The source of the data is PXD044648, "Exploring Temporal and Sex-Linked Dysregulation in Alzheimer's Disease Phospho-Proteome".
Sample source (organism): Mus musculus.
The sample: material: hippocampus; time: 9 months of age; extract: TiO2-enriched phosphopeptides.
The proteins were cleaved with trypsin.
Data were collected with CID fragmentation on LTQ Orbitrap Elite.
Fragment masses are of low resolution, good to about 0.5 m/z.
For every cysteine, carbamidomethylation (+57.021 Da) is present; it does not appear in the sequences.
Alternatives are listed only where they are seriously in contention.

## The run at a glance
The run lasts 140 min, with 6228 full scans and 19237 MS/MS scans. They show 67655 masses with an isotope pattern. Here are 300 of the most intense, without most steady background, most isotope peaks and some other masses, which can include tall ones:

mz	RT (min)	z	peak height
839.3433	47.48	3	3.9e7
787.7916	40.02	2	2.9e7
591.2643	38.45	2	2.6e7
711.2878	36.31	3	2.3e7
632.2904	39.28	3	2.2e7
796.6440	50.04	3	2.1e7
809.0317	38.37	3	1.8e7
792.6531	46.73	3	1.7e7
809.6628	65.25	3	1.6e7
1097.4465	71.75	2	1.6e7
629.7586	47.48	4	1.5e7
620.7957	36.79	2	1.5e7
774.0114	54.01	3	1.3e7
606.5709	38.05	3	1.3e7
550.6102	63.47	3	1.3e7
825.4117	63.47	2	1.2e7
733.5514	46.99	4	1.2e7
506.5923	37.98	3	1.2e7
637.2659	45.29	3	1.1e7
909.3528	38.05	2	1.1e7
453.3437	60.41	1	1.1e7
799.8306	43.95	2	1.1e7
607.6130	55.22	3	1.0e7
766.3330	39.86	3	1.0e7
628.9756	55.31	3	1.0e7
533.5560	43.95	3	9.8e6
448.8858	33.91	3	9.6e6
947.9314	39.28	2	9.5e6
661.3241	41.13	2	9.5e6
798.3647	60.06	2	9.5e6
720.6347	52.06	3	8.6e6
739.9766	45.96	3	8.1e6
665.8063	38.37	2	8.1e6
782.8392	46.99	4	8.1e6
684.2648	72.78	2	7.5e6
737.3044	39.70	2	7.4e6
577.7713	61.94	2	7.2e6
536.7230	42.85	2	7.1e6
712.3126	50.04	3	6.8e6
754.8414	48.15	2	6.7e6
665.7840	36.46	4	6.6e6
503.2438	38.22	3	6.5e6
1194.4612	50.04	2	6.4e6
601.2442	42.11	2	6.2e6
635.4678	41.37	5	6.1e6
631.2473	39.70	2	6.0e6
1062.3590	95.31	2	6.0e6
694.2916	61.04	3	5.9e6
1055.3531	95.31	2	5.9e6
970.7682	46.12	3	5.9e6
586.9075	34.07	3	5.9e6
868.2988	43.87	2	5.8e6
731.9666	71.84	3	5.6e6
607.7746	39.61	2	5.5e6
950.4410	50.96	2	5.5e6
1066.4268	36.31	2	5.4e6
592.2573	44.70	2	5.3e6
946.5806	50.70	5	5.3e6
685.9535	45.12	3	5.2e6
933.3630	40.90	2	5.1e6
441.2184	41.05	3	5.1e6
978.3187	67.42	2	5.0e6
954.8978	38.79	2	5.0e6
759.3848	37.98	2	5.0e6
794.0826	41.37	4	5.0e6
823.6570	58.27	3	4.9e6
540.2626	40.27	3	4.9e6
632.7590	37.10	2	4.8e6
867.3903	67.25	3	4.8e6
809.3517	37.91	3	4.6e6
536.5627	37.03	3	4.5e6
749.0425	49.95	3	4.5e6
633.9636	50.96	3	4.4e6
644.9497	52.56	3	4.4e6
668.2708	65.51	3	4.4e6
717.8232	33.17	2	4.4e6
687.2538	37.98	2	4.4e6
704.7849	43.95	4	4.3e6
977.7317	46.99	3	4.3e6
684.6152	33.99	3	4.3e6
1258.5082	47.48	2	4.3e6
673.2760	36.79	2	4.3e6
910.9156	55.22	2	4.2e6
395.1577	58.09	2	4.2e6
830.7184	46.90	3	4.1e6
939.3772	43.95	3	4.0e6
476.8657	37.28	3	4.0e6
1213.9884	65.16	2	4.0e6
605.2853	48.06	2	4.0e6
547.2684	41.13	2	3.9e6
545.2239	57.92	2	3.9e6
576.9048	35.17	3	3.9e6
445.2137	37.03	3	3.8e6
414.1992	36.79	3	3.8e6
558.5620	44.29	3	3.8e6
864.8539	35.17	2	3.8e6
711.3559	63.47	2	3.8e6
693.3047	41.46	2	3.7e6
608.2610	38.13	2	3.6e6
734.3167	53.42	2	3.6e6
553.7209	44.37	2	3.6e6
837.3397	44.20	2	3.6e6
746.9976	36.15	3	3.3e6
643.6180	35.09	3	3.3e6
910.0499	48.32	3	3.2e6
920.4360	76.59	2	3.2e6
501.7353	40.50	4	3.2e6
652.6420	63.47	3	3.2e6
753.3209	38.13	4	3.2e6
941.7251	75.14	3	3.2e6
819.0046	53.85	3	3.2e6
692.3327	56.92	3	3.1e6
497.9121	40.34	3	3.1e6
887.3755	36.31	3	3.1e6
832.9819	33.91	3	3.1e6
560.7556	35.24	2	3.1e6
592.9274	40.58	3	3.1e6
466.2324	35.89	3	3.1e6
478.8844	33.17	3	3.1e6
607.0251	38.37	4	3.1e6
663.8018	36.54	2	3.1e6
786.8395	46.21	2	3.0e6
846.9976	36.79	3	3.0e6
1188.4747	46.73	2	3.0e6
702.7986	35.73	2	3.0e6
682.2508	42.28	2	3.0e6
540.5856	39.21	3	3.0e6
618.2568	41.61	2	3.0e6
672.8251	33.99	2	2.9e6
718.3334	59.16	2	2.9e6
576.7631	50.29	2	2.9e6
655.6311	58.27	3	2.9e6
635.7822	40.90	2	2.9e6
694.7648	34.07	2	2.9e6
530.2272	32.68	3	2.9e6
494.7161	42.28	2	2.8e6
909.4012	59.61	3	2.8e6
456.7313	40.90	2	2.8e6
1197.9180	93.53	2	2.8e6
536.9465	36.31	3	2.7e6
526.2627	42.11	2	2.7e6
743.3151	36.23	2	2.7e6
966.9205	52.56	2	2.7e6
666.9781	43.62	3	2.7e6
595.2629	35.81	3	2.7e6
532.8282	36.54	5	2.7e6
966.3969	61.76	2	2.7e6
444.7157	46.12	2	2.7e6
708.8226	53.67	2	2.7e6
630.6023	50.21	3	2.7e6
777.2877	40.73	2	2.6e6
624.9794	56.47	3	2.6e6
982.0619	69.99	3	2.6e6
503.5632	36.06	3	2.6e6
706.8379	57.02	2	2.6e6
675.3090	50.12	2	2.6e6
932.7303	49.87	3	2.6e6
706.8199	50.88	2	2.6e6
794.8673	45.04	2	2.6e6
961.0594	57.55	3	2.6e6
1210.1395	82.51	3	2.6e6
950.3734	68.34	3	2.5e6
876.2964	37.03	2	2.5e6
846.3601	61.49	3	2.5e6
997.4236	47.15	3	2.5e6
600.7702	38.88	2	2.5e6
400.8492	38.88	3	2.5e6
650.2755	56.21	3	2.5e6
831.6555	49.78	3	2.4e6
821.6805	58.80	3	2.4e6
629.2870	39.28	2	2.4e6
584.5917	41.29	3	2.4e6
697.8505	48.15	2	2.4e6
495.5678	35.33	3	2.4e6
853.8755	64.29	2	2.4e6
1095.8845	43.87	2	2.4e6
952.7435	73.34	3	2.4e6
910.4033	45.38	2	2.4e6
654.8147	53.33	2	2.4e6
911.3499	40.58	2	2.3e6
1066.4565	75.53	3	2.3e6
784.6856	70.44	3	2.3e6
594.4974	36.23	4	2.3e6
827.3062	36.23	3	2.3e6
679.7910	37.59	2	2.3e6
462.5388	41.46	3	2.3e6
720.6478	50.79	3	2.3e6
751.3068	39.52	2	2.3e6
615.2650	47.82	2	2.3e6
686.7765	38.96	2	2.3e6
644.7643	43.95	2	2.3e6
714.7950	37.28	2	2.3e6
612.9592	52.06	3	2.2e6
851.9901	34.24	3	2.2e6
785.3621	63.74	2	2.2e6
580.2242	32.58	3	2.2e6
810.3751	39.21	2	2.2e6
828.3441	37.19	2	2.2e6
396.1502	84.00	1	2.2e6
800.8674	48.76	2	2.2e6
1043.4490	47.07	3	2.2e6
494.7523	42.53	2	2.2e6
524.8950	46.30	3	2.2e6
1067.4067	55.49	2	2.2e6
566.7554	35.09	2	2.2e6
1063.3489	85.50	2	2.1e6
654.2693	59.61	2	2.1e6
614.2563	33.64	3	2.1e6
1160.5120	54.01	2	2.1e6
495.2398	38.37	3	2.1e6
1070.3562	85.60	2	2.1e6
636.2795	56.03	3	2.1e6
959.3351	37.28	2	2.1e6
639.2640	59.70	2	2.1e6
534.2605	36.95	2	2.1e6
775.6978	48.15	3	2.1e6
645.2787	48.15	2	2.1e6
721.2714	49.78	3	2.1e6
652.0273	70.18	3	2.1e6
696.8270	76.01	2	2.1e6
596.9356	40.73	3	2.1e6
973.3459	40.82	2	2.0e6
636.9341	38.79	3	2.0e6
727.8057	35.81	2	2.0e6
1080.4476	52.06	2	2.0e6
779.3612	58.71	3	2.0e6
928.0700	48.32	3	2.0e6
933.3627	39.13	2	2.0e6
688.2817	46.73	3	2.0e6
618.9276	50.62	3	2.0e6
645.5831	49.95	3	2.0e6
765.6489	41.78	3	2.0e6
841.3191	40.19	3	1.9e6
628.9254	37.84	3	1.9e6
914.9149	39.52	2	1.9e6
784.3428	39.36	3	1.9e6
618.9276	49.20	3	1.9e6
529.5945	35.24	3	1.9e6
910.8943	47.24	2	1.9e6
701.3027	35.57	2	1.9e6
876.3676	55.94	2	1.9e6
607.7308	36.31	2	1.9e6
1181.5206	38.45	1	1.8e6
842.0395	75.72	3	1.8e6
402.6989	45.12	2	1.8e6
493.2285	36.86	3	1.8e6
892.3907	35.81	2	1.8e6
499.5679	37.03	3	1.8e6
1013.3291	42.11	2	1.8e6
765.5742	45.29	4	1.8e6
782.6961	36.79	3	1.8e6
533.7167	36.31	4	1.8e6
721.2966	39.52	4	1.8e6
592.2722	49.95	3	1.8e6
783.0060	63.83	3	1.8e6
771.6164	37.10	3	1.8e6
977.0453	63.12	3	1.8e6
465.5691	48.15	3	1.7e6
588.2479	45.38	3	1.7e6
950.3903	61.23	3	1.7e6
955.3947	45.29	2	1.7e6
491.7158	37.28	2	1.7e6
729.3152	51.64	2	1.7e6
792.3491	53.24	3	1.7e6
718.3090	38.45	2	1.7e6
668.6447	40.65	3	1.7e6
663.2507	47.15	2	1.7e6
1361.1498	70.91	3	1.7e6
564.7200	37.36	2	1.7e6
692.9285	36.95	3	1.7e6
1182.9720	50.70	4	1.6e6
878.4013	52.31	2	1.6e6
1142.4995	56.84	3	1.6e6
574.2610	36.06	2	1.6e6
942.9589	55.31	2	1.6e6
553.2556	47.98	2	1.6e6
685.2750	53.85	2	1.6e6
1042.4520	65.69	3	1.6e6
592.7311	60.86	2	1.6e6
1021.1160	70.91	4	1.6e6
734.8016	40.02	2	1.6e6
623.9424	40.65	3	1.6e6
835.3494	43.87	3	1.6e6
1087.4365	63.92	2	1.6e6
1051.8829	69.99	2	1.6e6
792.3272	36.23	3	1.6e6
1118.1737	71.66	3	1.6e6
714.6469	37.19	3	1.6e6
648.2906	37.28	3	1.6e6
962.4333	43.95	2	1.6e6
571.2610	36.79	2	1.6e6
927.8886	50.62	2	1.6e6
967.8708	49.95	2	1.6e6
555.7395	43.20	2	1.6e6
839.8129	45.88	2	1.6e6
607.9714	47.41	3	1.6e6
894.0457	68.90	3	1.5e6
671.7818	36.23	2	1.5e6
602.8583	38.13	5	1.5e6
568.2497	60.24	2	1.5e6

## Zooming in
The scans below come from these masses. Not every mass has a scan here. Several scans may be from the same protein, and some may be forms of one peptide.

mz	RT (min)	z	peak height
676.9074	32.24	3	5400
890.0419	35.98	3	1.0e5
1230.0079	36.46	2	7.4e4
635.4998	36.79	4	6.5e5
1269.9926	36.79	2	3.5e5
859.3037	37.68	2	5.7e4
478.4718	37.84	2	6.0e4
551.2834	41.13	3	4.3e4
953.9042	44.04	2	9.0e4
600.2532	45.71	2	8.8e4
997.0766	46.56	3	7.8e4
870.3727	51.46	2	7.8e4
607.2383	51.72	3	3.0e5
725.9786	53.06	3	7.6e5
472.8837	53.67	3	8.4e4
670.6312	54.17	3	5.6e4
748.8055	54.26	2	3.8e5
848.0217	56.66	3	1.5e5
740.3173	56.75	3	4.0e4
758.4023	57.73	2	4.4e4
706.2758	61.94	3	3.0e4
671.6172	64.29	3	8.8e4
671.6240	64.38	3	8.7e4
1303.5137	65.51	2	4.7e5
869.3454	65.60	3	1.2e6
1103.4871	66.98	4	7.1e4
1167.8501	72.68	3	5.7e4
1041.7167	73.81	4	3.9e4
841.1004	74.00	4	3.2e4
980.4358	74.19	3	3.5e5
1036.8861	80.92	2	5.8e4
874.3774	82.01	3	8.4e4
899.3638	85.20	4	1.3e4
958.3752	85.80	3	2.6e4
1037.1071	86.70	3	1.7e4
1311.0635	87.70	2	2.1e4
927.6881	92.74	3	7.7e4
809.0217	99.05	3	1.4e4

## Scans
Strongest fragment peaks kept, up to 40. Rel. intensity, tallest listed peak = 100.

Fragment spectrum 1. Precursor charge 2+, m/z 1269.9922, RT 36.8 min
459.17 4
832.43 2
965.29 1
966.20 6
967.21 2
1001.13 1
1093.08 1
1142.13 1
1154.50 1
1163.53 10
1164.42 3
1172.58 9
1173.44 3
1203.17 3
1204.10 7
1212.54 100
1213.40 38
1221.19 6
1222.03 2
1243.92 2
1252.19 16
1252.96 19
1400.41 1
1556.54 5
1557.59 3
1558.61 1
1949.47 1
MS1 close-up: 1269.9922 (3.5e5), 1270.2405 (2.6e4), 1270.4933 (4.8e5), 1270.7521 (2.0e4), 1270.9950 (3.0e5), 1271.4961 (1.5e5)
Explained peaks:
y4: 459.17
y7: 832.43
b8-H2O: 965.29
b8-NH3: 966.20
b8-NH3 isotope: 967.21
y14: 1556.54
y14 isotope: 1557.59
Putative peptide: QKS(ph)DAEEDGVTGS(ph)QDEEDSKPK - 0.60; or QKS(ph)DAEEDGVT(ph)GSQDEEDSKPK - 0.30
The fragments leave the site open.

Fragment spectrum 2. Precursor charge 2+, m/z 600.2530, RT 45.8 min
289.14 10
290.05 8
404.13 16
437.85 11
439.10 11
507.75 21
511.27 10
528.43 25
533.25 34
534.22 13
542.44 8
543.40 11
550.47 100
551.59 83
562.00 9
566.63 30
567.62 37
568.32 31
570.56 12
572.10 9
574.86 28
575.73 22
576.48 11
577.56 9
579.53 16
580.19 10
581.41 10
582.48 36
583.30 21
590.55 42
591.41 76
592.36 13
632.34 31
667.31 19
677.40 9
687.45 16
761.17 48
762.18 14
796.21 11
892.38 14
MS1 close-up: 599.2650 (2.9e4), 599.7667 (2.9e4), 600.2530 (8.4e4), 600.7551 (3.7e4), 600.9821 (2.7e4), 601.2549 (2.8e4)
Explained peaks:
y2: 289.14
y3: 404.13
b4: 439.10
y8^2: 528.43
y4: 533.25
y4 isotope: 534.22
b5: 568.32
p-H2O^2: 591.41
y5: 632.34
b6: 667.31
y6: 761.17
y6 isotope: 762.18
b7: 796.21
y7: 892.38
Putative peptide: GSYMEVEDNR - 0.99

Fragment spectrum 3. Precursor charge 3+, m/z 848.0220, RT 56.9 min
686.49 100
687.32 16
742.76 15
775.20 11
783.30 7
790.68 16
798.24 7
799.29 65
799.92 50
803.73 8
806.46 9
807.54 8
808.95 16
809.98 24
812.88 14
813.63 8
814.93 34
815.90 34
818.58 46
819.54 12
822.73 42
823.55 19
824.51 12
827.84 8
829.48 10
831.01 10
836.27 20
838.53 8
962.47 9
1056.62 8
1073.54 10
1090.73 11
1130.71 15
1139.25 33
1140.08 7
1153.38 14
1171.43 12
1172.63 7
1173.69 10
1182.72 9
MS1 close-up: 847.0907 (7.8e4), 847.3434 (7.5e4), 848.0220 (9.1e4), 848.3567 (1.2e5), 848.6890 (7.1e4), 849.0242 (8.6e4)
Explained peaks:
y13^2: 686.49
y14^2: 742.76
b17-H3PO4^2: 783.30
b11-H3PO4: 1073.54
b22^2: 1139.25
b11: 1171.43
b23-H2O^2: 1173.69
b23^2: 1182.72
Putative peptide: TLSQS(ph)SESGTLPSGPPGHTM(ox)EVSC - 0.25; or TLS(ph)QSSESGTLPSGPPGHTM(ox)EVSC - 0.25; or TLSQSS(ph)ESGTLPSGPPGHTM(ox)EVSC - 0.20; or TLSQSSES(ph)GTLPSGPPGHTM(ox)EVSC - 0.10
The fragments leave the site open.

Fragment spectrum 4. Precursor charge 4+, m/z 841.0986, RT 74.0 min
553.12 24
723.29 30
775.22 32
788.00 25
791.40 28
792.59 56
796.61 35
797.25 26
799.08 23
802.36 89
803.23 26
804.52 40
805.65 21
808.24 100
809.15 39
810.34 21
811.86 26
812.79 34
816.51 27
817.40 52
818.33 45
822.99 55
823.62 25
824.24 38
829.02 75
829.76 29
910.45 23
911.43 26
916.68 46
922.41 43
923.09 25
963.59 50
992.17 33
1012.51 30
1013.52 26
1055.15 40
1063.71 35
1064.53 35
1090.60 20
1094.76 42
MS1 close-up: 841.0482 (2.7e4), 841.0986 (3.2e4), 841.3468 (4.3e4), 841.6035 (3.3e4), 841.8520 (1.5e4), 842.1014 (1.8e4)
Explained peaks:
b16-H3PO4^2: 791.40
y28^3: 923.09
Putative peptide: VCS(ph)APCSGNVVVGTPNACAPCAGAGACSGGCKK - 0.30; or GGPEGGAAPAAPCAAGSGPADTEMEEVFDHGS(ph)PGK - 0.20; or GGPEGGAAPAAPCAAGS(ph)GPADTEMEEVFDHGSPGK - 0.05; or GGPEGGAAPAAPCAAGSGPADT(ph)EMEEVFDHGSPGK - 0.05

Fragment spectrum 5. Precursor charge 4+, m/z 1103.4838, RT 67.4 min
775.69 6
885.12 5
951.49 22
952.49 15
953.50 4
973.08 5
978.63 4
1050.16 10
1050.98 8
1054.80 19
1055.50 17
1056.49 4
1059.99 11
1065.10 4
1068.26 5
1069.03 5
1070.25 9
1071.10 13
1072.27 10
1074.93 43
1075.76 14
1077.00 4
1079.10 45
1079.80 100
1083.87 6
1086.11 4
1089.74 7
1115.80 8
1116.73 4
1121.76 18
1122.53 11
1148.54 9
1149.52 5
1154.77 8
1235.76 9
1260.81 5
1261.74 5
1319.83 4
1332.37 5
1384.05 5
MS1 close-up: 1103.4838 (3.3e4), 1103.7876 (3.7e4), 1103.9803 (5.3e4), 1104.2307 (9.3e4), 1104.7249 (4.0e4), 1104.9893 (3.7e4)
Explained peaks: no assignments
Putative peptide: none found

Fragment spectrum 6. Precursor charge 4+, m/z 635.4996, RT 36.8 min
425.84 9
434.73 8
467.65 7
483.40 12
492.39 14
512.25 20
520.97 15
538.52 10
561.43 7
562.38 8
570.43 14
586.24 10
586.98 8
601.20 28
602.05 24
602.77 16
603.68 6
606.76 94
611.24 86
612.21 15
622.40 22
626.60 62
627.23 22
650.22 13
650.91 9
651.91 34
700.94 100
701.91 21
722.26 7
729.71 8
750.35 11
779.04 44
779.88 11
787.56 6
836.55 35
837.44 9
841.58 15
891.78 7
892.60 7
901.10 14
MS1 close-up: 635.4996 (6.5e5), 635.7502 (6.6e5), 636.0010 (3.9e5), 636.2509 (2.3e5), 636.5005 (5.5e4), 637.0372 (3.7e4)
Explained peaks:
b7^2: 434.73
y12^3: 467.65
b8^2: 492.39
b5-H3PO4: 512.25
b10^2: 570.43
y16^3 or y11-H3PO4^2: 601.20
p-H3PO4^4: 611.24
y11^2: 650.22
y12-H3PO4^2: 651.91
y12^2: 700.94
b6-NH3: 722.26
y14-H3PO4^2: 729.71
y13^2: 750.35
y14^2: 779.04
y15-H3PO4^2: 787.56
y15^2: 836.55
y16-H2O^2: 891.78
y16^2: 901.10
Putative peptide: QKS(ph)DAEEDGVTGSQDEEDS(ph)KPK - 0.50; or QKS(ph)DAEEDGVTGS(ph)QDEEDSKPK - 0.40
The fragments leave the site open.

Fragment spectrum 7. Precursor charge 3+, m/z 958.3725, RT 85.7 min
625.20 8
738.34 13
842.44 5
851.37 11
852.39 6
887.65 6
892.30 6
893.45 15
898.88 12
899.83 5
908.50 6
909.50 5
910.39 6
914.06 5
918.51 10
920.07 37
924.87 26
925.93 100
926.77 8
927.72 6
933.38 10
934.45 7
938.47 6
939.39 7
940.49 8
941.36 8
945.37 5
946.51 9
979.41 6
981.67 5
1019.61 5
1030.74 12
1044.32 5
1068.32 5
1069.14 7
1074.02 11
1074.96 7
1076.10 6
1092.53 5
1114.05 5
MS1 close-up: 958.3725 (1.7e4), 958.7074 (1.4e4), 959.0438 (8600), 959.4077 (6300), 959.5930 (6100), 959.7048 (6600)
Explained peaks:
y5: 625.20
y6: 738.34
b15-H3PO4^2: 842.44
y7: 851.37
y7 isotope: 852.39
b16-H3PO4^2: 898.88
y15^2: 924.87
p-H3PO4^3: 925.93
y8: 979.41
b18-H3PO4^2: 1019.61
y17^2: 1030.74
b18^2: 1068.32
y9: 1092.53
y18^2: 1114.05
Putative peptide: ADESEDS(ph)PDS(ph)CKN(deam)GQLQILSDFEK - 0.50

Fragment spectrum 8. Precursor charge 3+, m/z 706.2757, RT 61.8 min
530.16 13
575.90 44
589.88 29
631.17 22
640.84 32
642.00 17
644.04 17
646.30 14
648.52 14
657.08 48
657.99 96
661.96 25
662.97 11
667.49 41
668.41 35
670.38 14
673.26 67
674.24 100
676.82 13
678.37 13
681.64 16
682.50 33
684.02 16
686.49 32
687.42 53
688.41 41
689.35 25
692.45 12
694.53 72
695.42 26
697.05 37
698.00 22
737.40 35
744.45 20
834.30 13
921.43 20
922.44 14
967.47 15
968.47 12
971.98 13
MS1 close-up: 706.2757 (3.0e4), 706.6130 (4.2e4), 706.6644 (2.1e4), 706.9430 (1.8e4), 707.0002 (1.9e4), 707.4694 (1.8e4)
Explained peaks:
b11-H2O^2: 589.88
y11^2: 631.17
y5: 646.30
b13-H2O^2: 661.96
b14-H3PO4^2: 687.42
y13-H3PO4^2: 697.05
y7: 834.30
y8: 921.43
b18^2: 971.98
Putative peptide: S(ph)ATLSSTES(ph)TASGMQDEVR - 0.10; or SATLS(ph)STES(ph)TASGMQDEVR - 0.05; or S(ph)ATLSSTEST(ph)ASGMQDEVR - 0.05; or SATLS(ph)STEST(ph)ASGMQDEVR - 0.05
The fragments leave the site open.

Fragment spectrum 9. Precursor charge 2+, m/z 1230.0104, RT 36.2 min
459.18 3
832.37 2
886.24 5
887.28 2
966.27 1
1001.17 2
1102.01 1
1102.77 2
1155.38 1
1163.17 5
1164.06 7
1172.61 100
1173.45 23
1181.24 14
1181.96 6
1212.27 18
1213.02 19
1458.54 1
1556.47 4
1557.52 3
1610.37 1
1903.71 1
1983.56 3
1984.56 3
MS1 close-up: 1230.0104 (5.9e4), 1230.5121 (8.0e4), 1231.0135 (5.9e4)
Explained peaks:
y7: 832.37
b8-NH3: 886.24
b8-NH3 isotope: 887.28
p-H3PO4^2: 1181.24
y14-H3PO4: 1458.54
y14: 1556.47
y14 isotope: 1557.52
Putative peptide: QKSDAEEDGVTGS(ph)QDEEDSKPK - 0.30; or QKSDAEEDGVTGSQDEEDS(ph)KPK - 0.15; or QKSDAEEDGVT(ph)GSQDEEDSKPK - 0.10
The fragments leave the site open.

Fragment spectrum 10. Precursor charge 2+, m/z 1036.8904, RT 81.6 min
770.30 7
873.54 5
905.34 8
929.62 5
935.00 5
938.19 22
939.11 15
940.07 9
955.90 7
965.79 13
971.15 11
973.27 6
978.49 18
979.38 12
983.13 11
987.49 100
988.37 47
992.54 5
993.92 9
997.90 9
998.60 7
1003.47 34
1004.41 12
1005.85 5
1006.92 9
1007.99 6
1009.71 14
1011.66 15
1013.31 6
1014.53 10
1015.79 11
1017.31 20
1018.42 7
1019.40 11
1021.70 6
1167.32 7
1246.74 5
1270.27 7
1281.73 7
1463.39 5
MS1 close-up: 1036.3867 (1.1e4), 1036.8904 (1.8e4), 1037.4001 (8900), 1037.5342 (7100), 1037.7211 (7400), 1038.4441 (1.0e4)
Explained peaks:
y15-H3PO4^2: 873.54
p-H3PO4^2: 987.49
Putative peptide: QTGYGWICQECDS(ph)SSSK - 0.20; or QTGYGWICQECDSSSS(ph)K - 0.20; or QTGYGWICQECDSSS(ph)SK - 0.20; or QTGYGWICQECDSS(ph)SSK - 0.20
The fragments leave the site open.

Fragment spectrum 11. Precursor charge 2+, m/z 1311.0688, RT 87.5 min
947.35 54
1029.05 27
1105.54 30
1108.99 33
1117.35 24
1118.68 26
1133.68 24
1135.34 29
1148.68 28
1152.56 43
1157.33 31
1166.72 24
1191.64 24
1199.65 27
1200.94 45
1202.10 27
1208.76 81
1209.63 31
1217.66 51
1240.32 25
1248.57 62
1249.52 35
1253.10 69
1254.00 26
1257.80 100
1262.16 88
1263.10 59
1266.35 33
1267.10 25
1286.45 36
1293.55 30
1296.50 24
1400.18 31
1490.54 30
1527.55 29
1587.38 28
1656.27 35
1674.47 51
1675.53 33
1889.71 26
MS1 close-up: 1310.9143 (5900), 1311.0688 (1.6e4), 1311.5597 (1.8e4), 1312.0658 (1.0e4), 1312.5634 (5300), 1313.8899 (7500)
Explained peaks:
y9: 947.35
b21-H3PO4^2 or y11-H2O: 1117.35
y11: 1135.34
b23-H3PO4^2: 1217.66
p-H3PO4^2: 1262.16
b11: 1286.45
b14: 1587.38
b15: 1674.47
b15 isotope: 1675.53
y18: 1889.71
Putative peptide: DKEETEGNES(ph)SEATSPVNAIYSLA - 0.40; or DKEET(ph)EGNESSEATSPVNAIYSLA - 0.30; or DKEETEGNESS(ph)EATSPVNAIYSLA - 0.20
The fragments leave the site open.

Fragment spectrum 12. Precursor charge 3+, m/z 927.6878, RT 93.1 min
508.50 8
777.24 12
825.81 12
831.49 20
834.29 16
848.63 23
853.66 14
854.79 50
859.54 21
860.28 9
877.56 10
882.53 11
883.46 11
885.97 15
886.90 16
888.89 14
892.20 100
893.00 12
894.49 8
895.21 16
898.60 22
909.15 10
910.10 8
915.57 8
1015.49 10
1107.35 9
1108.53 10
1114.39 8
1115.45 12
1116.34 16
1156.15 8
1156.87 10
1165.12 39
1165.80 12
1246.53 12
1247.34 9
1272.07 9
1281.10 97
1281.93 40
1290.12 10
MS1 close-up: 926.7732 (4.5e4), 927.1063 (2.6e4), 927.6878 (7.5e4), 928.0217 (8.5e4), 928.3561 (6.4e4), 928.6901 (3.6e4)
Explained peaks: no assignments
Putative peptide: no confident match

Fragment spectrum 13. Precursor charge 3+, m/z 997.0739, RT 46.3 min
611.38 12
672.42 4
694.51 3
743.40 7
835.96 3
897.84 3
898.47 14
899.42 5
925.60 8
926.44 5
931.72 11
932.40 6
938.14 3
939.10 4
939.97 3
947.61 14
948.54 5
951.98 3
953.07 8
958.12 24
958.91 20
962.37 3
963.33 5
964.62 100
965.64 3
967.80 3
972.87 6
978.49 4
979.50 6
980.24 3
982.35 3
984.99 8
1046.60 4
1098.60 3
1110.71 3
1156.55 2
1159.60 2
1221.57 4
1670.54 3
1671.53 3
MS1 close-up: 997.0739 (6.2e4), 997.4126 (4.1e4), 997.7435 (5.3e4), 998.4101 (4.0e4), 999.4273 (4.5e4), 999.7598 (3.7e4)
Explained peaks:
y12^2: 611.38
y7: 672.42
y14-H3PO4^2: 694.51
y14^2: 743.40
b15-H3PO4^2: 835.96
y16^2: 897.84
y9: 898.47
y9 isotope: 899.42
y17^2: 962.37
p-H3PO4^3: 964.62
b17-H2O^2: 972.87
b20-H3PO4^2: 1110.71
b15-H3PO4: 1670.54
b15-H3PO4 isotope: 1671.53
Putative peptide: DSSCQTSNSVEKT(ph)PS(ph)PPEPEPAGTAQK - 0.60; or DSS(ph)CQTSNSVEKTPS(ph)PPEPEPAGTAQK - 0.05; or DS(ph)SCQTSNSVEKTPS(ph)PPEPEPAGTAQK - 0.05
The fragments leave the site open.

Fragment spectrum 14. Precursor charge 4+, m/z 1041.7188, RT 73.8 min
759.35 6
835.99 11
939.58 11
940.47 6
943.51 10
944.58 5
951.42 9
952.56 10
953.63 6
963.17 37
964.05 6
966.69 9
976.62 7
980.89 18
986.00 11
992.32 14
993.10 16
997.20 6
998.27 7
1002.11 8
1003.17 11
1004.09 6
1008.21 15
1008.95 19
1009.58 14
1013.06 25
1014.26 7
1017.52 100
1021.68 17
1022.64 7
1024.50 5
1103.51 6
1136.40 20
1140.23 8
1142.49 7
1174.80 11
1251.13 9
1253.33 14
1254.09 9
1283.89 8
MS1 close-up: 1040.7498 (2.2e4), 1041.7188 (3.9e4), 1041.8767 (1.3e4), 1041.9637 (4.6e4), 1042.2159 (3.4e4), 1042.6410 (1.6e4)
Explained peaks:
y21^3: 835.99
y15^2: 939.58
b9: 951.42
y24^3: 966.69
y17-H3PO4^2: 998.27
y19^2: 1140.23
y30^3: 1174.80
y21^2: 1253.33
y33^3: 1283.89
Putative peptide: GKETPEPLVEEGPQS(ph)PEGESQPWLTDDADQRS(ph)PLQR as its M+1 isotope - 0.15; or GKET(ph)PEPLVEEGPQSPEGESQPWLTDDADQRS(ph)PLQR as its M+1 isotope - 0.10; or AGAQQSPVSWPNGSEQQTLGCTDHQPGLEVHSCTESQR - 0.10

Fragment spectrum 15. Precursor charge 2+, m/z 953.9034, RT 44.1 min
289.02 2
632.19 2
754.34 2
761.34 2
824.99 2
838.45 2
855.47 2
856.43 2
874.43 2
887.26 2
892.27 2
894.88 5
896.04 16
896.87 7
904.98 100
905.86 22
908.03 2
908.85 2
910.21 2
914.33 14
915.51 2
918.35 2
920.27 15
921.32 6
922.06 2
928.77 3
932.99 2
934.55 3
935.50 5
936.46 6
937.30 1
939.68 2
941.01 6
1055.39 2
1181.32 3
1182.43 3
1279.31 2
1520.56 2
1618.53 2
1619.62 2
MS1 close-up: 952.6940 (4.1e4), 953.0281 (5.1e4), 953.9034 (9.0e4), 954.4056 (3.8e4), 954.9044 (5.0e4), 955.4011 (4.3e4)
Against scan 2, the neutral mass is about 707.30 Da heavier. The peaks in common include that scan's y2, y5, y6 and y7.
Explained peaks:
y2: 289.02
y5: 632.19
b8-H3PO4: 754.34
y6: 761.34
y7: 892.27
p-H3PO4^2: 904.98
y8: 1055.39
y10-H3PO4: 1181.32
y10-H3PO4 isotope: 1182.43
b14-H3PO4: 1520.56
Putative peptide: AAQQTKGS(ph)YMEVEDNR - 0.90; or AAQQT(ph)KGSYMEVEDNR - 0.10
The fragments leave the site open.

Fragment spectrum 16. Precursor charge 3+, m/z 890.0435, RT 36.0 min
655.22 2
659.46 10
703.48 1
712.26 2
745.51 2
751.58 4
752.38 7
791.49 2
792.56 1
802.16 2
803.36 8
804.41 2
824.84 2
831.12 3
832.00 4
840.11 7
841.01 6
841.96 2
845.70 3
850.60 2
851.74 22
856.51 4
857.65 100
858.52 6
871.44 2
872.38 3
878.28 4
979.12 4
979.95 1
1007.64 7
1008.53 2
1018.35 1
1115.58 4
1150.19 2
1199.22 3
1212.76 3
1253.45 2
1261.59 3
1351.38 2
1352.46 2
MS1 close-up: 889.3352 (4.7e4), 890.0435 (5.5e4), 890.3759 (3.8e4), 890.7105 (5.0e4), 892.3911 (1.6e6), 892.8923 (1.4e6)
Explained peaks:
y15^2: 659.46
b6: 712.26
y9: 803.36
y9 isotope: 804.41
p-H3PO4^3: 857.65
a8: 878.28
y22^2: 979.12
y23^2: 1007.64
y25^2: 1115.58
y26^2: 1199.22
b27-H3PO4^2: 1212.76
b27^2: 1261.59
b13: 1351.38
b13 isotope: 1352.46
Putative peptide: RDS(ph)SEGPPGSEGDGGGQSKPSSGGGVDK - 0.60; or RDSS(ph)EGPPGSEGDGGGQSKPSSGGGVDK - 0.25
The fragments leave the site open.

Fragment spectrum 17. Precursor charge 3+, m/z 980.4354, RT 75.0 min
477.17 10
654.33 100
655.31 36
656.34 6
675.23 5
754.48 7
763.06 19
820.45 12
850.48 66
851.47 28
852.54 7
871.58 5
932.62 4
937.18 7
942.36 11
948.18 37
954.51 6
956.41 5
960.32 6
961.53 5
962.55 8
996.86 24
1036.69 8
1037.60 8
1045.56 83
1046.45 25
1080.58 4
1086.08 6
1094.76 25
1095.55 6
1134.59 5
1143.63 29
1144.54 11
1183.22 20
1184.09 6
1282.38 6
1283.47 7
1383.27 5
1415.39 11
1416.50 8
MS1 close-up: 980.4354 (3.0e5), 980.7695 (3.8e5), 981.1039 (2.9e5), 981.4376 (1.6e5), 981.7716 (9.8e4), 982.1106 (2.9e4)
Explained peaks:
b4-H3PO4: 477.17
y6: 654.33
y6 isotope: 655.31
y14^2: 763.06
y15^2: 820.45
y8: 850.48
y8 isotope: 851.47
b17-H3PO4^2: 932.62
p-H3PO4^3: 948.18
b18-H3PO4^2: 996.86
b18^2: 1045.56
b20-H3PO4^2: 1094.76
b20^2: 1143.63
y22^2 or b21-H2O^2: 1183.22
b11-H2O: 1282.38
b25^2: 1383.27
b12: 1415.39
b12 isotope: 1416.50
Putative peptide: TYET(ph)PPPS(ph)PGLDPTFSNQPVPPDAVR - 0.65; or T(ph)YETPPPS(ph)PGLDPTFSNQPVPPDAVR - 0.15; or TY(ph)ETPPPS(ph)PGLDPTFSNQPVPPDAVR - 0.10
The fragments leave the site open.

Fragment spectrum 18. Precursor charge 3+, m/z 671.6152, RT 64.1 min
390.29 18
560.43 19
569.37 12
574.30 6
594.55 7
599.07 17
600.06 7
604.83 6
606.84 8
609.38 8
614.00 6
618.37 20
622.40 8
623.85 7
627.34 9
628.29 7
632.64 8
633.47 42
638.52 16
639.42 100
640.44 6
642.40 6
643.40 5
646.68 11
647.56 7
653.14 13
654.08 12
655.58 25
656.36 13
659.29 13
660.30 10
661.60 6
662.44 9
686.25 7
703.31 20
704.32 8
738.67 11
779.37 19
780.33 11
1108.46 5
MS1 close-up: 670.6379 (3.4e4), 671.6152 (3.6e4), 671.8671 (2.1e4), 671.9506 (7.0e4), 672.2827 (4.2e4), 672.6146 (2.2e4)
Explained peaks:
b12^2: 638.52
p-H3PO4^3: 639.42
b6-NH3: 686.25
b6: 703.31
b6 isotope: 704.32
y11: 1108.46
Putative peptide: SNECLVSDSPEGSPALS(ph)PS - 0.45; or SNECLVSDSPEGS(ph)PALSPS - 0.10
The fragments leave the site open.

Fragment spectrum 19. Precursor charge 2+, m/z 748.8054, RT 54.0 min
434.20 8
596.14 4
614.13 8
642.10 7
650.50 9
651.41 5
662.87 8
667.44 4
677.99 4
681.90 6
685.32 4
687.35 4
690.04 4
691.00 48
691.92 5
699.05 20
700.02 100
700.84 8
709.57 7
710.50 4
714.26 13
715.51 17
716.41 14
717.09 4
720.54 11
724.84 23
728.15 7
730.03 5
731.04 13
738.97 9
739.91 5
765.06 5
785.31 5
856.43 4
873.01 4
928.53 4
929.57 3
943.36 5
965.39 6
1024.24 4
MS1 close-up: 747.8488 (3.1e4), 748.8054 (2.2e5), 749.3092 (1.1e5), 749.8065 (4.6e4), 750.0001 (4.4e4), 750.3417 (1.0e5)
Explained peaks:
y4: 434.20
y12^2: 662.87
b8-H3PO4: 685.32
y7-H3PO4: 687.35
p-H3PO4^2: 700.02
y6: 714.26
y7: 785.31
y8: 856.43
y9: 943.36
b10-H3PO4: 965.39
Putative peptide: TAS(ph)LTSAAS(ph)IDGSR - 0.45; or TAS(ph)LTSAASIDGS(ph)R - 0.15; or T(ph)ASLTSAAS(ph)IDGSR - 0.15; or TASLT(ph)SAAS(ph)IDGSR - 0.05
The fragments leave the site open.

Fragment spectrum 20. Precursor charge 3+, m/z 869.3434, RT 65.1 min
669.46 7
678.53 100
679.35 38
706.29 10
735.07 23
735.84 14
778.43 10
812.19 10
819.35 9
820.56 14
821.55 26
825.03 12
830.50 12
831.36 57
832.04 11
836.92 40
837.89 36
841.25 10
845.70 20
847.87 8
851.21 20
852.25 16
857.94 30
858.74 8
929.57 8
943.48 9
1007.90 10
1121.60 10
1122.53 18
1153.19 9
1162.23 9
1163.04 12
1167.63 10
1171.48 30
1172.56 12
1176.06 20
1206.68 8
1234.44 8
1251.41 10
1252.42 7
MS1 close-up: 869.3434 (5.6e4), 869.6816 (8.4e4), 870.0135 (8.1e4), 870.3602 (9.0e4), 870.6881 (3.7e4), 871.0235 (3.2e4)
Explained peaks: no assignments
Putative peptide: no confident match

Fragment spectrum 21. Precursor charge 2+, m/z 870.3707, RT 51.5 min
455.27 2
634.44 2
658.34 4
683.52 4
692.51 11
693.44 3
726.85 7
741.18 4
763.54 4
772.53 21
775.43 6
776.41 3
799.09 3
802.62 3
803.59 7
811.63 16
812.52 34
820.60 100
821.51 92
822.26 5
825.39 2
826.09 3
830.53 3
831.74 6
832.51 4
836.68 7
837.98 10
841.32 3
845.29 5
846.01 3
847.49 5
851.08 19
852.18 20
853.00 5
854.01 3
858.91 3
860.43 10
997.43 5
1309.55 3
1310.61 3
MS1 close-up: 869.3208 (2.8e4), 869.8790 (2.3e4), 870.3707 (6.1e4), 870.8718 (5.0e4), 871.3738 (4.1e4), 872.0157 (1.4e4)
Explained peaks:
y6: 634.44
y13^2: 658.34
y9-H3PO4: 845.29
Putative peptide: S(ph)RTASLTS(ph)AASIDGSR - 0.20; or S(ph)RTAS(ph)LTSAASIDGSR - 0.10; or SRTAS(ph)LTS(ph)AASIDGSR - 0.10; or S(ph)RTASLT(ph)SAASIDGSR - 0.05
The fragments leave the site open.

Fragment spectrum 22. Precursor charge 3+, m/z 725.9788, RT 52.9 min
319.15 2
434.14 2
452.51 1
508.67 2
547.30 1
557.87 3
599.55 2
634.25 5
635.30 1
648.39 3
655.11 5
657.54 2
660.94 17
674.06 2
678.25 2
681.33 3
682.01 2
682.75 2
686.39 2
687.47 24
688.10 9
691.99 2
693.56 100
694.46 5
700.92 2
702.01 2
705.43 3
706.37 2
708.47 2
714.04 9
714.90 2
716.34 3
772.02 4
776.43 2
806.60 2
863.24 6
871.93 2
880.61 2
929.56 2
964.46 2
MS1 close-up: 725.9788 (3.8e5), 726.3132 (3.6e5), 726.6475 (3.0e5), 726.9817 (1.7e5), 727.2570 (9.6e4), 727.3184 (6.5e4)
Explained peaks:
y3: 319.15
b9-H3PO4^2: 557.87
y6: 634.25
y6 isotope: 635.30
b10-H2O^2: 648.39
b12-H3PO4^2: 687.47
p-H3PO4^3: 693.56
b11^2: 700.92
y7: 705.43
y7 isotope: 706.37
b13^2: 772.02
b16-H3PO4^2: 880.61
y10: 964.46
Putative peptide: LS(ph)RS(ph)RTAS(ph)LTSAASIDGSR - 0.35; or LS(ph)RSRT(ph)AS(ph)LTSAASIDGSR - 0.15; or LSRS(ph)RT(ph)AS(ph)LTSAASIDGSR - 0.15; or LS(ph)RS(ph)RT(ph)ASLTSAASIDGSR - 0.15
The fragments leave the site open.

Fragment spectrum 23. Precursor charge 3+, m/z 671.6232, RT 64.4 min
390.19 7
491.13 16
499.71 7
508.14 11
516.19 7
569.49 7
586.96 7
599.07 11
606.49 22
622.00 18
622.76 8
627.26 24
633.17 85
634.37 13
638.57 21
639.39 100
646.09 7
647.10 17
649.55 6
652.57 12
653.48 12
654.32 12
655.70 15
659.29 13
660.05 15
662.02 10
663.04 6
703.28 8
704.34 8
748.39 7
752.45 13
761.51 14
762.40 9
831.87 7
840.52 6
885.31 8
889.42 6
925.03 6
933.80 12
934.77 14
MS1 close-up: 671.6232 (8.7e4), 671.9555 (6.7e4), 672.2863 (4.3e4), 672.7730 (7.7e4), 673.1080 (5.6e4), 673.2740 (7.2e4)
Explained peaks:
y3: 390.19
y4: 491.13
y10^2: 508.14
b12-H3PO4^2: 606.49
p-H3PO4^3: 639.39
b12-H2O^2: 646.09
y6: 647.10
b12^2: 655.70
b14-H2O^2: 703.28
y8 or b15^2: 761.51
b17-H2O^2: 831.87
b8: 885.31
b18-H2O^2: 925.03
Putative peptide: EPNSENVDIS(ph)SGGGVTGWK - 0.70; or EPNSENVDISS(ph)GGGVTGWK - 0.30
The fragments leave the site open.

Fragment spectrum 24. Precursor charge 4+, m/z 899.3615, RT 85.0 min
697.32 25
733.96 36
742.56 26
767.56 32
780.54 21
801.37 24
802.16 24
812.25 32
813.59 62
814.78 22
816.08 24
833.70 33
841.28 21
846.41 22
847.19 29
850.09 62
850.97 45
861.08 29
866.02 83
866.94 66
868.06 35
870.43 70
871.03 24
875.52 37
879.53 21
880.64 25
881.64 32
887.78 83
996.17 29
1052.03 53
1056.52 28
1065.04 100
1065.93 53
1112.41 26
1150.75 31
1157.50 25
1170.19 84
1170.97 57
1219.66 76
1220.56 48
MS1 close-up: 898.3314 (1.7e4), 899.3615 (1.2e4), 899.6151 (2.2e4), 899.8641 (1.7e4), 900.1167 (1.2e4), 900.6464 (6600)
Explained peaks:
y5: 697.32
b19^3: 742.56
y6: 812.25
b22^3: 847.19
b9: 996.17
b18^2: 1065.04
y9: 1157.50
b20^2 or b21-H3PO4^2: 1170.19
b21^2: 1219.66
Putative peptide: HS(ph)AESSTSEDNS(ph)PEHPYLPLVTDEDSWYNK - 0.15; or HSAES(ph)STSEDNS(ph)PEHPYLPLVTDEDSWYNK - 0.15; or HSAESS(ph)TSEDNS(ph)PEHPYLPLVTDEDSWYNK - 0.15; or HSAESSTS(ph)EDNS(ph)PEHPYLPLVTDEDSWYNK - 0.10
The fragments leave the site open.

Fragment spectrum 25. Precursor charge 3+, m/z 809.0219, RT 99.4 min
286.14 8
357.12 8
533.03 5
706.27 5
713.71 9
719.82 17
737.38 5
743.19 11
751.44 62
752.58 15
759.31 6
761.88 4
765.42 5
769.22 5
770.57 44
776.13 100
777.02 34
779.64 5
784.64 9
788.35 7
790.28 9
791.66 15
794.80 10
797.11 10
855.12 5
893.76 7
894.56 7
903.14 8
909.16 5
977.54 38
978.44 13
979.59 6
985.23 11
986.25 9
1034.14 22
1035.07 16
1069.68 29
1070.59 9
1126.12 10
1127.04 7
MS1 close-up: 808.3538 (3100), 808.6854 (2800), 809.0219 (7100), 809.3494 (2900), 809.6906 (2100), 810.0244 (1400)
Explained peaks: no assignments
Putative peptide: unidentified

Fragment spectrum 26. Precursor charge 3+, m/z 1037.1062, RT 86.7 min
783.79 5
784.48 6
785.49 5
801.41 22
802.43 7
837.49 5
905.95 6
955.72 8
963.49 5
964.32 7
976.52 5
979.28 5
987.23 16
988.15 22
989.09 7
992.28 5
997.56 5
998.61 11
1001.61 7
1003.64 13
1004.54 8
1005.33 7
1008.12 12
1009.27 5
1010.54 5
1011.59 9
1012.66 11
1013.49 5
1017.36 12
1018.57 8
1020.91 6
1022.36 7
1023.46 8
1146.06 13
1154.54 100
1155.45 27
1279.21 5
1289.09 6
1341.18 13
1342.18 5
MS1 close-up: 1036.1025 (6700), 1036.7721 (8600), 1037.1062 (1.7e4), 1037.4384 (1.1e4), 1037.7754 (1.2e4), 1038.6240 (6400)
Explained peaks:
b7: 801.41
b7 isotope: 802.43
y16^2: 955.72
y20^2: 1154.54
y23^2: 1341.18
Putative peptide: NLEAPYIPDVSS(ph)PSDTSNFDVDDDM(ox)LR as its M+1 isotope - 0.25; or NLEAPYIPDVSSPSDTS(ph)NFDVDDDM(ox)LR as its M+1 isotope - 0.15; or NLEAPYIPDVSSPSDT(ph)SNFDVDDDM(ox)LR as its M+1 isotope - 0.05; or NLEAPYIPDVS(ph)SPSDTSNFDVDDDM(ox)LR as its M+1 isotope - 0.05
The fragments leave the site open.

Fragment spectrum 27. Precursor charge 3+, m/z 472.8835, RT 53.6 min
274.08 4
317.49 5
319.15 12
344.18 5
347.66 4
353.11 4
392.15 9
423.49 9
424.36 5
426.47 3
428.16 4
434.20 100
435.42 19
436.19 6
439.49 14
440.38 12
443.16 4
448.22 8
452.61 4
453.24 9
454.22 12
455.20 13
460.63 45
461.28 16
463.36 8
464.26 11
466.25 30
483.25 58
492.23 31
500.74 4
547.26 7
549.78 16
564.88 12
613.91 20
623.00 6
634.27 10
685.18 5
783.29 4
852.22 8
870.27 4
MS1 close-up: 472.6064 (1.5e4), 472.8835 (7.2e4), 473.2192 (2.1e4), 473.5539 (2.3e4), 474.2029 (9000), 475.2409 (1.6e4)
Explained peaks:
y5^2: 274.08
y3: 319.15
y7-H2O^2: 344.18
b7-H2O^2: 347.66
y7^2: 353.11
b8^2: 392.15
y4: 434.20
b10-H3PO4^2: 443.16
b4: 453.24
b10^2: 492.23
b11-H3PO4^2: 500.74
y5: 547.26
b11^2: 549.78
y12-H2O^2: 613.91
y12^2: 623.00
y6: 634.27
b8: 783.29
b9: 870.27
Putative peptide: TAS(ph)LTSAASIDGSR - 0.50; or T(ph)ASLTSAASIDGSR - 0.30; or TASLTS(ph)AASIDGSR - 0.10; or TASLT(ph)SAASIDGSR - 0.05
The fragments leave the site open.

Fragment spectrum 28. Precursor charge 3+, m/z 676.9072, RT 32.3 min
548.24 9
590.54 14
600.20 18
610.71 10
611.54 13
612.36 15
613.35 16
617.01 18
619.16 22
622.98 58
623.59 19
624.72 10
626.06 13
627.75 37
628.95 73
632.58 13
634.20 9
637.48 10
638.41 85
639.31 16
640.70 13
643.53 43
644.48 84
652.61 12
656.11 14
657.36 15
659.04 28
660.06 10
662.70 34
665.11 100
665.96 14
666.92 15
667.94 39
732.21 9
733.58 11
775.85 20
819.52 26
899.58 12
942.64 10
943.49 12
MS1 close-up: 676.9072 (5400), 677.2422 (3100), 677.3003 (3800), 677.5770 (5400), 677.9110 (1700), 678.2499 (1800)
Explained peaks:
y16^3: 628.95
y5: 634.20
b12^2: 640.70
p-H3PO4^3: 644.48
y12^2 or y6-NH3: 732.21
y13^2: 775.85
y14^2: 819.52
y15^2: 899.58
Putative peptide: GSSCSSS(ph)ETSDDDSESRR - 0.20; or GSSCSSSETSDDDSES(ph)RR - 0.20; or GSSCSSSETS(ph)DDDSESRR - 0.15; or GSSCSSSETSDDDS(ph)ESRR - 0.15
The fragments leave the site open.

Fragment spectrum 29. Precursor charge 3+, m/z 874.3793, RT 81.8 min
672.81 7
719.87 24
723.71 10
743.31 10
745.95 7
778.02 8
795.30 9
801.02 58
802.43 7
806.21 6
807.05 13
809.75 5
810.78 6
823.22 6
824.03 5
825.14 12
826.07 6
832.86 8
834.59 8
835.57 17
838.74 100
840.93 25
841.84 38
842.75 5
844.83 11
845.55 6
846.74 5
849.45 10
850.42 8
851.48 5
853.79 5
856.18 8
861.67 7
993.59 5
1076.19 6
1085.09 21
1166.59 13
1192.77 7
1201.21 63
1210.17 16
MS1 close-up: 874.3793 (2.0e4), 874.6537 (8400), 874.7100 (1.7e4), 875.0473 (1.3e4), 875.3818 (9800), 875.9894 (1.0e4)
Explained peaks:
p-H3PO4^3: 841.84
b20^2: 1085.09
b21^2: 1166.59
b22-H2O^2: 1201.21
b22^2: 1210.17
Putative peptide: DKEETEGNESSEATS(ph)PVNAIYSLA - 0.40; or DKEETEGNES(ph)SEATSPVNAIYSLA - 0.05; or DKEETEGNESS(ph)EATSPVNAIYSLA - 0.05; or DKEETEGNESSEAT(ph)SPVNAIYSLA - 0.05
The fragments leave the site open.

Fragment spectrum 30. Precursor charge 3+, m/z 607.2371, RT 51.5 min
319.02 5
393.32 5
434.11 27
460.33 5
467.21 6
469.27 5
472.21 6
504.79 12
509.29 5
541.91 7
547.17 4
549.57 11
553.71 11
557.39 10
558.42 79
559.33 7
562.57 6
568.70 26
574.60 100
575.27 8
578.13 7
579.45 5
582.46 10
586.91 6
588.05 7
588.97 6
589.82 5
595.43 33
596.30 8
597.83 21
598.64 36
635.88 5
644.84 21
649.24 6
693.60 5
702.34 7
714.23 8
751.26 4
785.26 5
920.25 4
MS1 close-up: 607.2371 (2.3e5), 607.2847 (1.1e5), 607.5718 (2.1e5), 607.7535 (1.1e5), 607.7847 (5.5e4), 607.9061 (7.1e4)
Explained peaks:
y7^2: 393.32
y4: 434.11
b9-H3PO4^2: 469.27
y9^2: 472.21
b10-H3PO4^2: 504.79
y5: 547.17
b10^2: 553.71
p-H3PO4^3: 574.60
y11^2: 579.45
b12-H3PO4^2: 644.84
y13-H3PO4^2: 649.24
b13-H3PO4^2: 702.34
y6: 714.23
b13^2: 751.26
y7: 785.26
Putative peptide: S(ph)RTAS(ph)LTSAAS(ph)IDGSR - 0.20; or S(ph)RTASLTS(ph)AAS(ph)IDGSR - 0.20; or S(ph)RTASLT(ph)SAAS(ph)IDGSR - 0.15; or SRT(ph)AS(ph)LTSAAS(ph)IDGSR - 0.10
The fragments leave the site open.

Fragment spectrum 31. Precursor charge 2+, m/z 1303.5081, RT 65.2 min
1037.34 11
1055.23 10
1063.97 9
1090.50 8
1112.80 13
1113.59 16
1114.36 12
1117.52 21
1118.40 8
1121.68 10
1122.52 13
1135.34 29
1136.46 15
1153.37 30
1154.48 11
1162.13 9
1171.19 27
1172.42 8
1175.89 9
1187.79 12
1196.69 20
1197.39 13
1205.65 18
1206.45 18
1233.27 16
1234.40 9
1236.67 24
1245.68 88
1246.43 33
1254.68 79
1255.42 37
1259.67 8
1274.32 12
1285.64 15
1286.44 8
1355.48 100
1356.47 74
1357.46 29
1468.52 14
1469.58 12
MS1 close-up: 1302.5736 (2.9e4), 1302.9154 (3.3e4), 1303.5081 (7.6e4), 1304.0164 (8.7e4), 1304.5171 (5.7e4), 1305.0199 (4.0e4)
Explained peaks:
b9: 1037.34
b11-H3PO4: 1153.37
b11-H3PO4 isotope: 1154.48
y11 or b22^2: 1171.19
b11-H2O: 1233.27
p-H3PO4^2: 1254.68
y13: 1355.48
y13 isotope: 1356.47
y14: 1468.52
y14 isotope: 1469.58
Putative peptide: TLS(ph)QSSES(ph)GTLPSGPPGHTMEVSC - 0.20; or TLS(ph)QSS(ph)ESGTLPSGPPGHTMEVSC - 0.15; or TLS(ph)QS(ph)SESGTLPSGPPGHTMEVSC - 0.10; or T(ph)LSQSSES(ph)GTLPSGPPGHTMEVSC - 0.10
The fragments leave the site open.

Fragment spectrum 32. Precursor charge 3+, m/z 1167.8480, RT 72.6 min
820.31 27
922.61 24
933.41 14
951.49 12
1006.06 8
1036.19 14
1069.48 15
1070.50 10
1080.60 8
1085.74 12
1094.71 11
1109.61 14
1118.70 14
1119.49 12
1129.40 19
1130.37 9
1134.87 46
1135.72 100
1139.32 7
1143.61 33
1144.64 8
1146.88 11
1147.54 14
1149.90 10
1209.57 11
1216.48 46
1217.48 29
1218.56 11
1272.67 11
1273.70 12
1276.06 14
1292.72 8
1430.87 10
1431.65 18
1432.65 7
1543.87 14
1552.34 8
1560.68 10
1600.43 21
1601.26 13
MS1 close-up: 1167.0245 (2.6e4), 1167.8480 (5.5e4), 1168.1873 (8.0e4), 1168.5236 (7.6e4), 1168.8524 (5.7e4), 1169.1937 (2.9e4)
Explained peaks:
y7: 820.31
y16^2 or b18-H3PO4^2: 922.61
y8: 933.41
b9: 951.49
y17^2: 1006.06
b19^2: 1036.19
y19-H3PO4^2: 1069.48
b10: 1080.60
b21-H3PO4^2: 1094.71
y19-H2O^2: 1109.61
y19^2: 1118.70
y9: 1119.49
p-H3PO4^3: 1134.87
b21^2: 1143.61
y20^2: 1146.88
b11: 1209.57
y10: 1216.48
y10 isotope: 1217.48
y22^2 or b23-H2O^2: 1276.06
b24-H3PO4^2: 1292.72
y25^2: 1430.87
y12: 1431.65
y12 isotope: 1432.65
y27^2: 1543.87
y13: 1560.68
b29^2: 1600.43
Putative peptide: GKETPEPLVEEGPQS(ph)PEGESQPWLTDDADQR - 0.98

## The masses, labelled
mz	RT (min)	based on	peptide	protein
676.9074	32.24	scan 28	GSSCSSS(ph)ETSDDDSESRR (only a guess)	Snrk, if the peptide is right
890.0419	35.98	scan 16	RDS(ph)SEGPPGSEGDGGGQSKPSSGGGVDK (site uncertain)	Snrk
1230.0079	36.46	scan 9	QKSDAEEDGVTGS(ph)QDEEDSKPK (only a guess)	Canx, if the peptide is right
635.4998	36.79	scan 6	QKS(ph)DAEEDGVTGSQDEEDS(ph)KPK (site uncertain)	Canx
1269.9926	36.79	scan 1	QKS(ph)DAEEDGVTGS(ph)QDEEDSKPK (site uncertain)	Canx
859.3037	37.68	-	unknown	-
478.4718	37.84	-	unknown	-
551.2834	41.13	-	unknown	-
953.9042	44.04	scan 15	AAQQTKGS(ph)YMEVEDNR (site uncertain)	Aqp4
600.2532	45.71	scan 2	GSYMEVEDNR	Aqp4
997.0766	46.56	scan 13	DSSCQTSNSVEKT(ph)PS(ph)PPEPEPAGTAQK (uncertain)	Bcas1, if the peptide is right
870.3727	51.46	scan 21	S(ph)RTASLTS(ph)AASIDGSR (only a guess)	Ndrg2, if the peptide is right
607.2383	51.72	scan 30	S(ph)RTAS(ph)LTSAAS(ph)IDGSR (only a guess)	Ndrg2, if the peptide is right
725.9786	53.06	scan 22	LS(ph)RS(ph)RTAS(ph)LTSAASIDGSR (site uncertain)	Ndrg2
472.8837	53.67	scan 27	TAS(ph)LTSAASIDGSR (site uncertain)	Ndrg2
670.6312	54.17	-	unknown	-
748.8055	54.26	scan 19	TAS(ph)LTSAAS(ph)IDGSR (only a guess)	Ndrg2, if the peptide is right
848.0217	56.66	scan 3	TLSQS(ph)SESGTLPSGPPGHTM(ox)EVSC (only a guess)	Ndrg2, if the peptide is right
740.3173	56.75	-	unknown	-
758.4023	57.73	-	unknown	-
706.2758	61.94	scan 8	S(ph)ATLSSTES(ph)TASGMQDEVR (only a guess)	Akap12, if the peptide is right
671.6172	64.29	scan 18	SNECLVSDSPEGSPALS(ph)PS (only a guess)	Rundc3a, if the peptide is right
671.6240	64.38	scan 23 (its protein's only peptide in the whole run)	EPNSENVDIS(ph)SGGGVTGWK (site uncertain)	Rab10 (rests on one peptide)
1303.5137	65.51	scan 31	TLS(ph)QSSES(ph)GTLPSGPPGHTMEVSC (only a guess)	Ndrg2, if the peptide is right
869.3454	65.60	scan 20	unknown	-
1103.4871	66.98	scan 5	unknown	-
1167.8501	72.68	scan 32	GKETPEPLVEEGPQS(ph)PEGESQPWLTDDADQR	Cracd
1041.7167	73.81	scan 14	GKETPEPLVEEGPQS(ph)PEGESQPWLTDDADQRS(ph)PLQR as its M+1 isotope (only a guess)	Cracd, if the peptide is right
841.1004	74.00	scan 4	VCS(ph)APCSGNVVVGTPNACAPCAGAGACSGGCKK (only a guess)	-
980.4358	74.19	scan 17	TYET(ph)PPPS(ph)PGLDPTFSNQPVPPDAVR (site uncertain)	Mpp2
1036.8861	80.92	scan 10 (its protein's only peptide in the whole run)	QTGYGWICQECDS(ph)SSSK (site uncertain)	Phf14 (rests on one peptide)
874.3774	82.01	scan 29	DKEETEGNESSEATS(ph)PVNAIYSLA (only a guess)	Nfasc, if the peptide is right
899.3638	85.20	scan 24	HS(ph)AESSTSEDNS(ph)PEHPYLPLVTDEDSWYNK (only a guess)	Rundc3a, if the peptide is right
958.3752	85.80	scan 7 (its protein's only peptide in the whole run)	ADESEDS(ph)PDS(ph)CKN(deam)GQLQILSDFEK (uncertain)	Adgrb2, if the peptide is right (rests on one peptide)
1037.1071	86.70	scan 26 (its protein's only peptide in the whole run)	NLEAPYIPDVSS(ph)PSDTSNFDVDDDM(ox)LR as its M+1 isotope (only a guess)	Cdc42bpb, if the peptide is right (rests on one peptide)
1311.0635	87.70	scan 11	DKEETEGNES(ph)SEATSPVNAIYSLA (site uncertain)	Nfasc
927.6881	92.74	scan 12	unknown	-
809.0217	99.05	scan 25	unknown	-

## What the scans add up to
- Scans 2 and 15: 2 peptides of Aquaporin-4 (Aqp4, P55088). These scans cover residues 269-284 of its 323 residues.
- Scans 22 and 27: 2 peptides of Protein NDRG2 (Ndrg2, Q9QYG0). These scans cover residues 325-343 of its 371 residues. Scans 3, 19, 21, 30 and 31 may belong here too.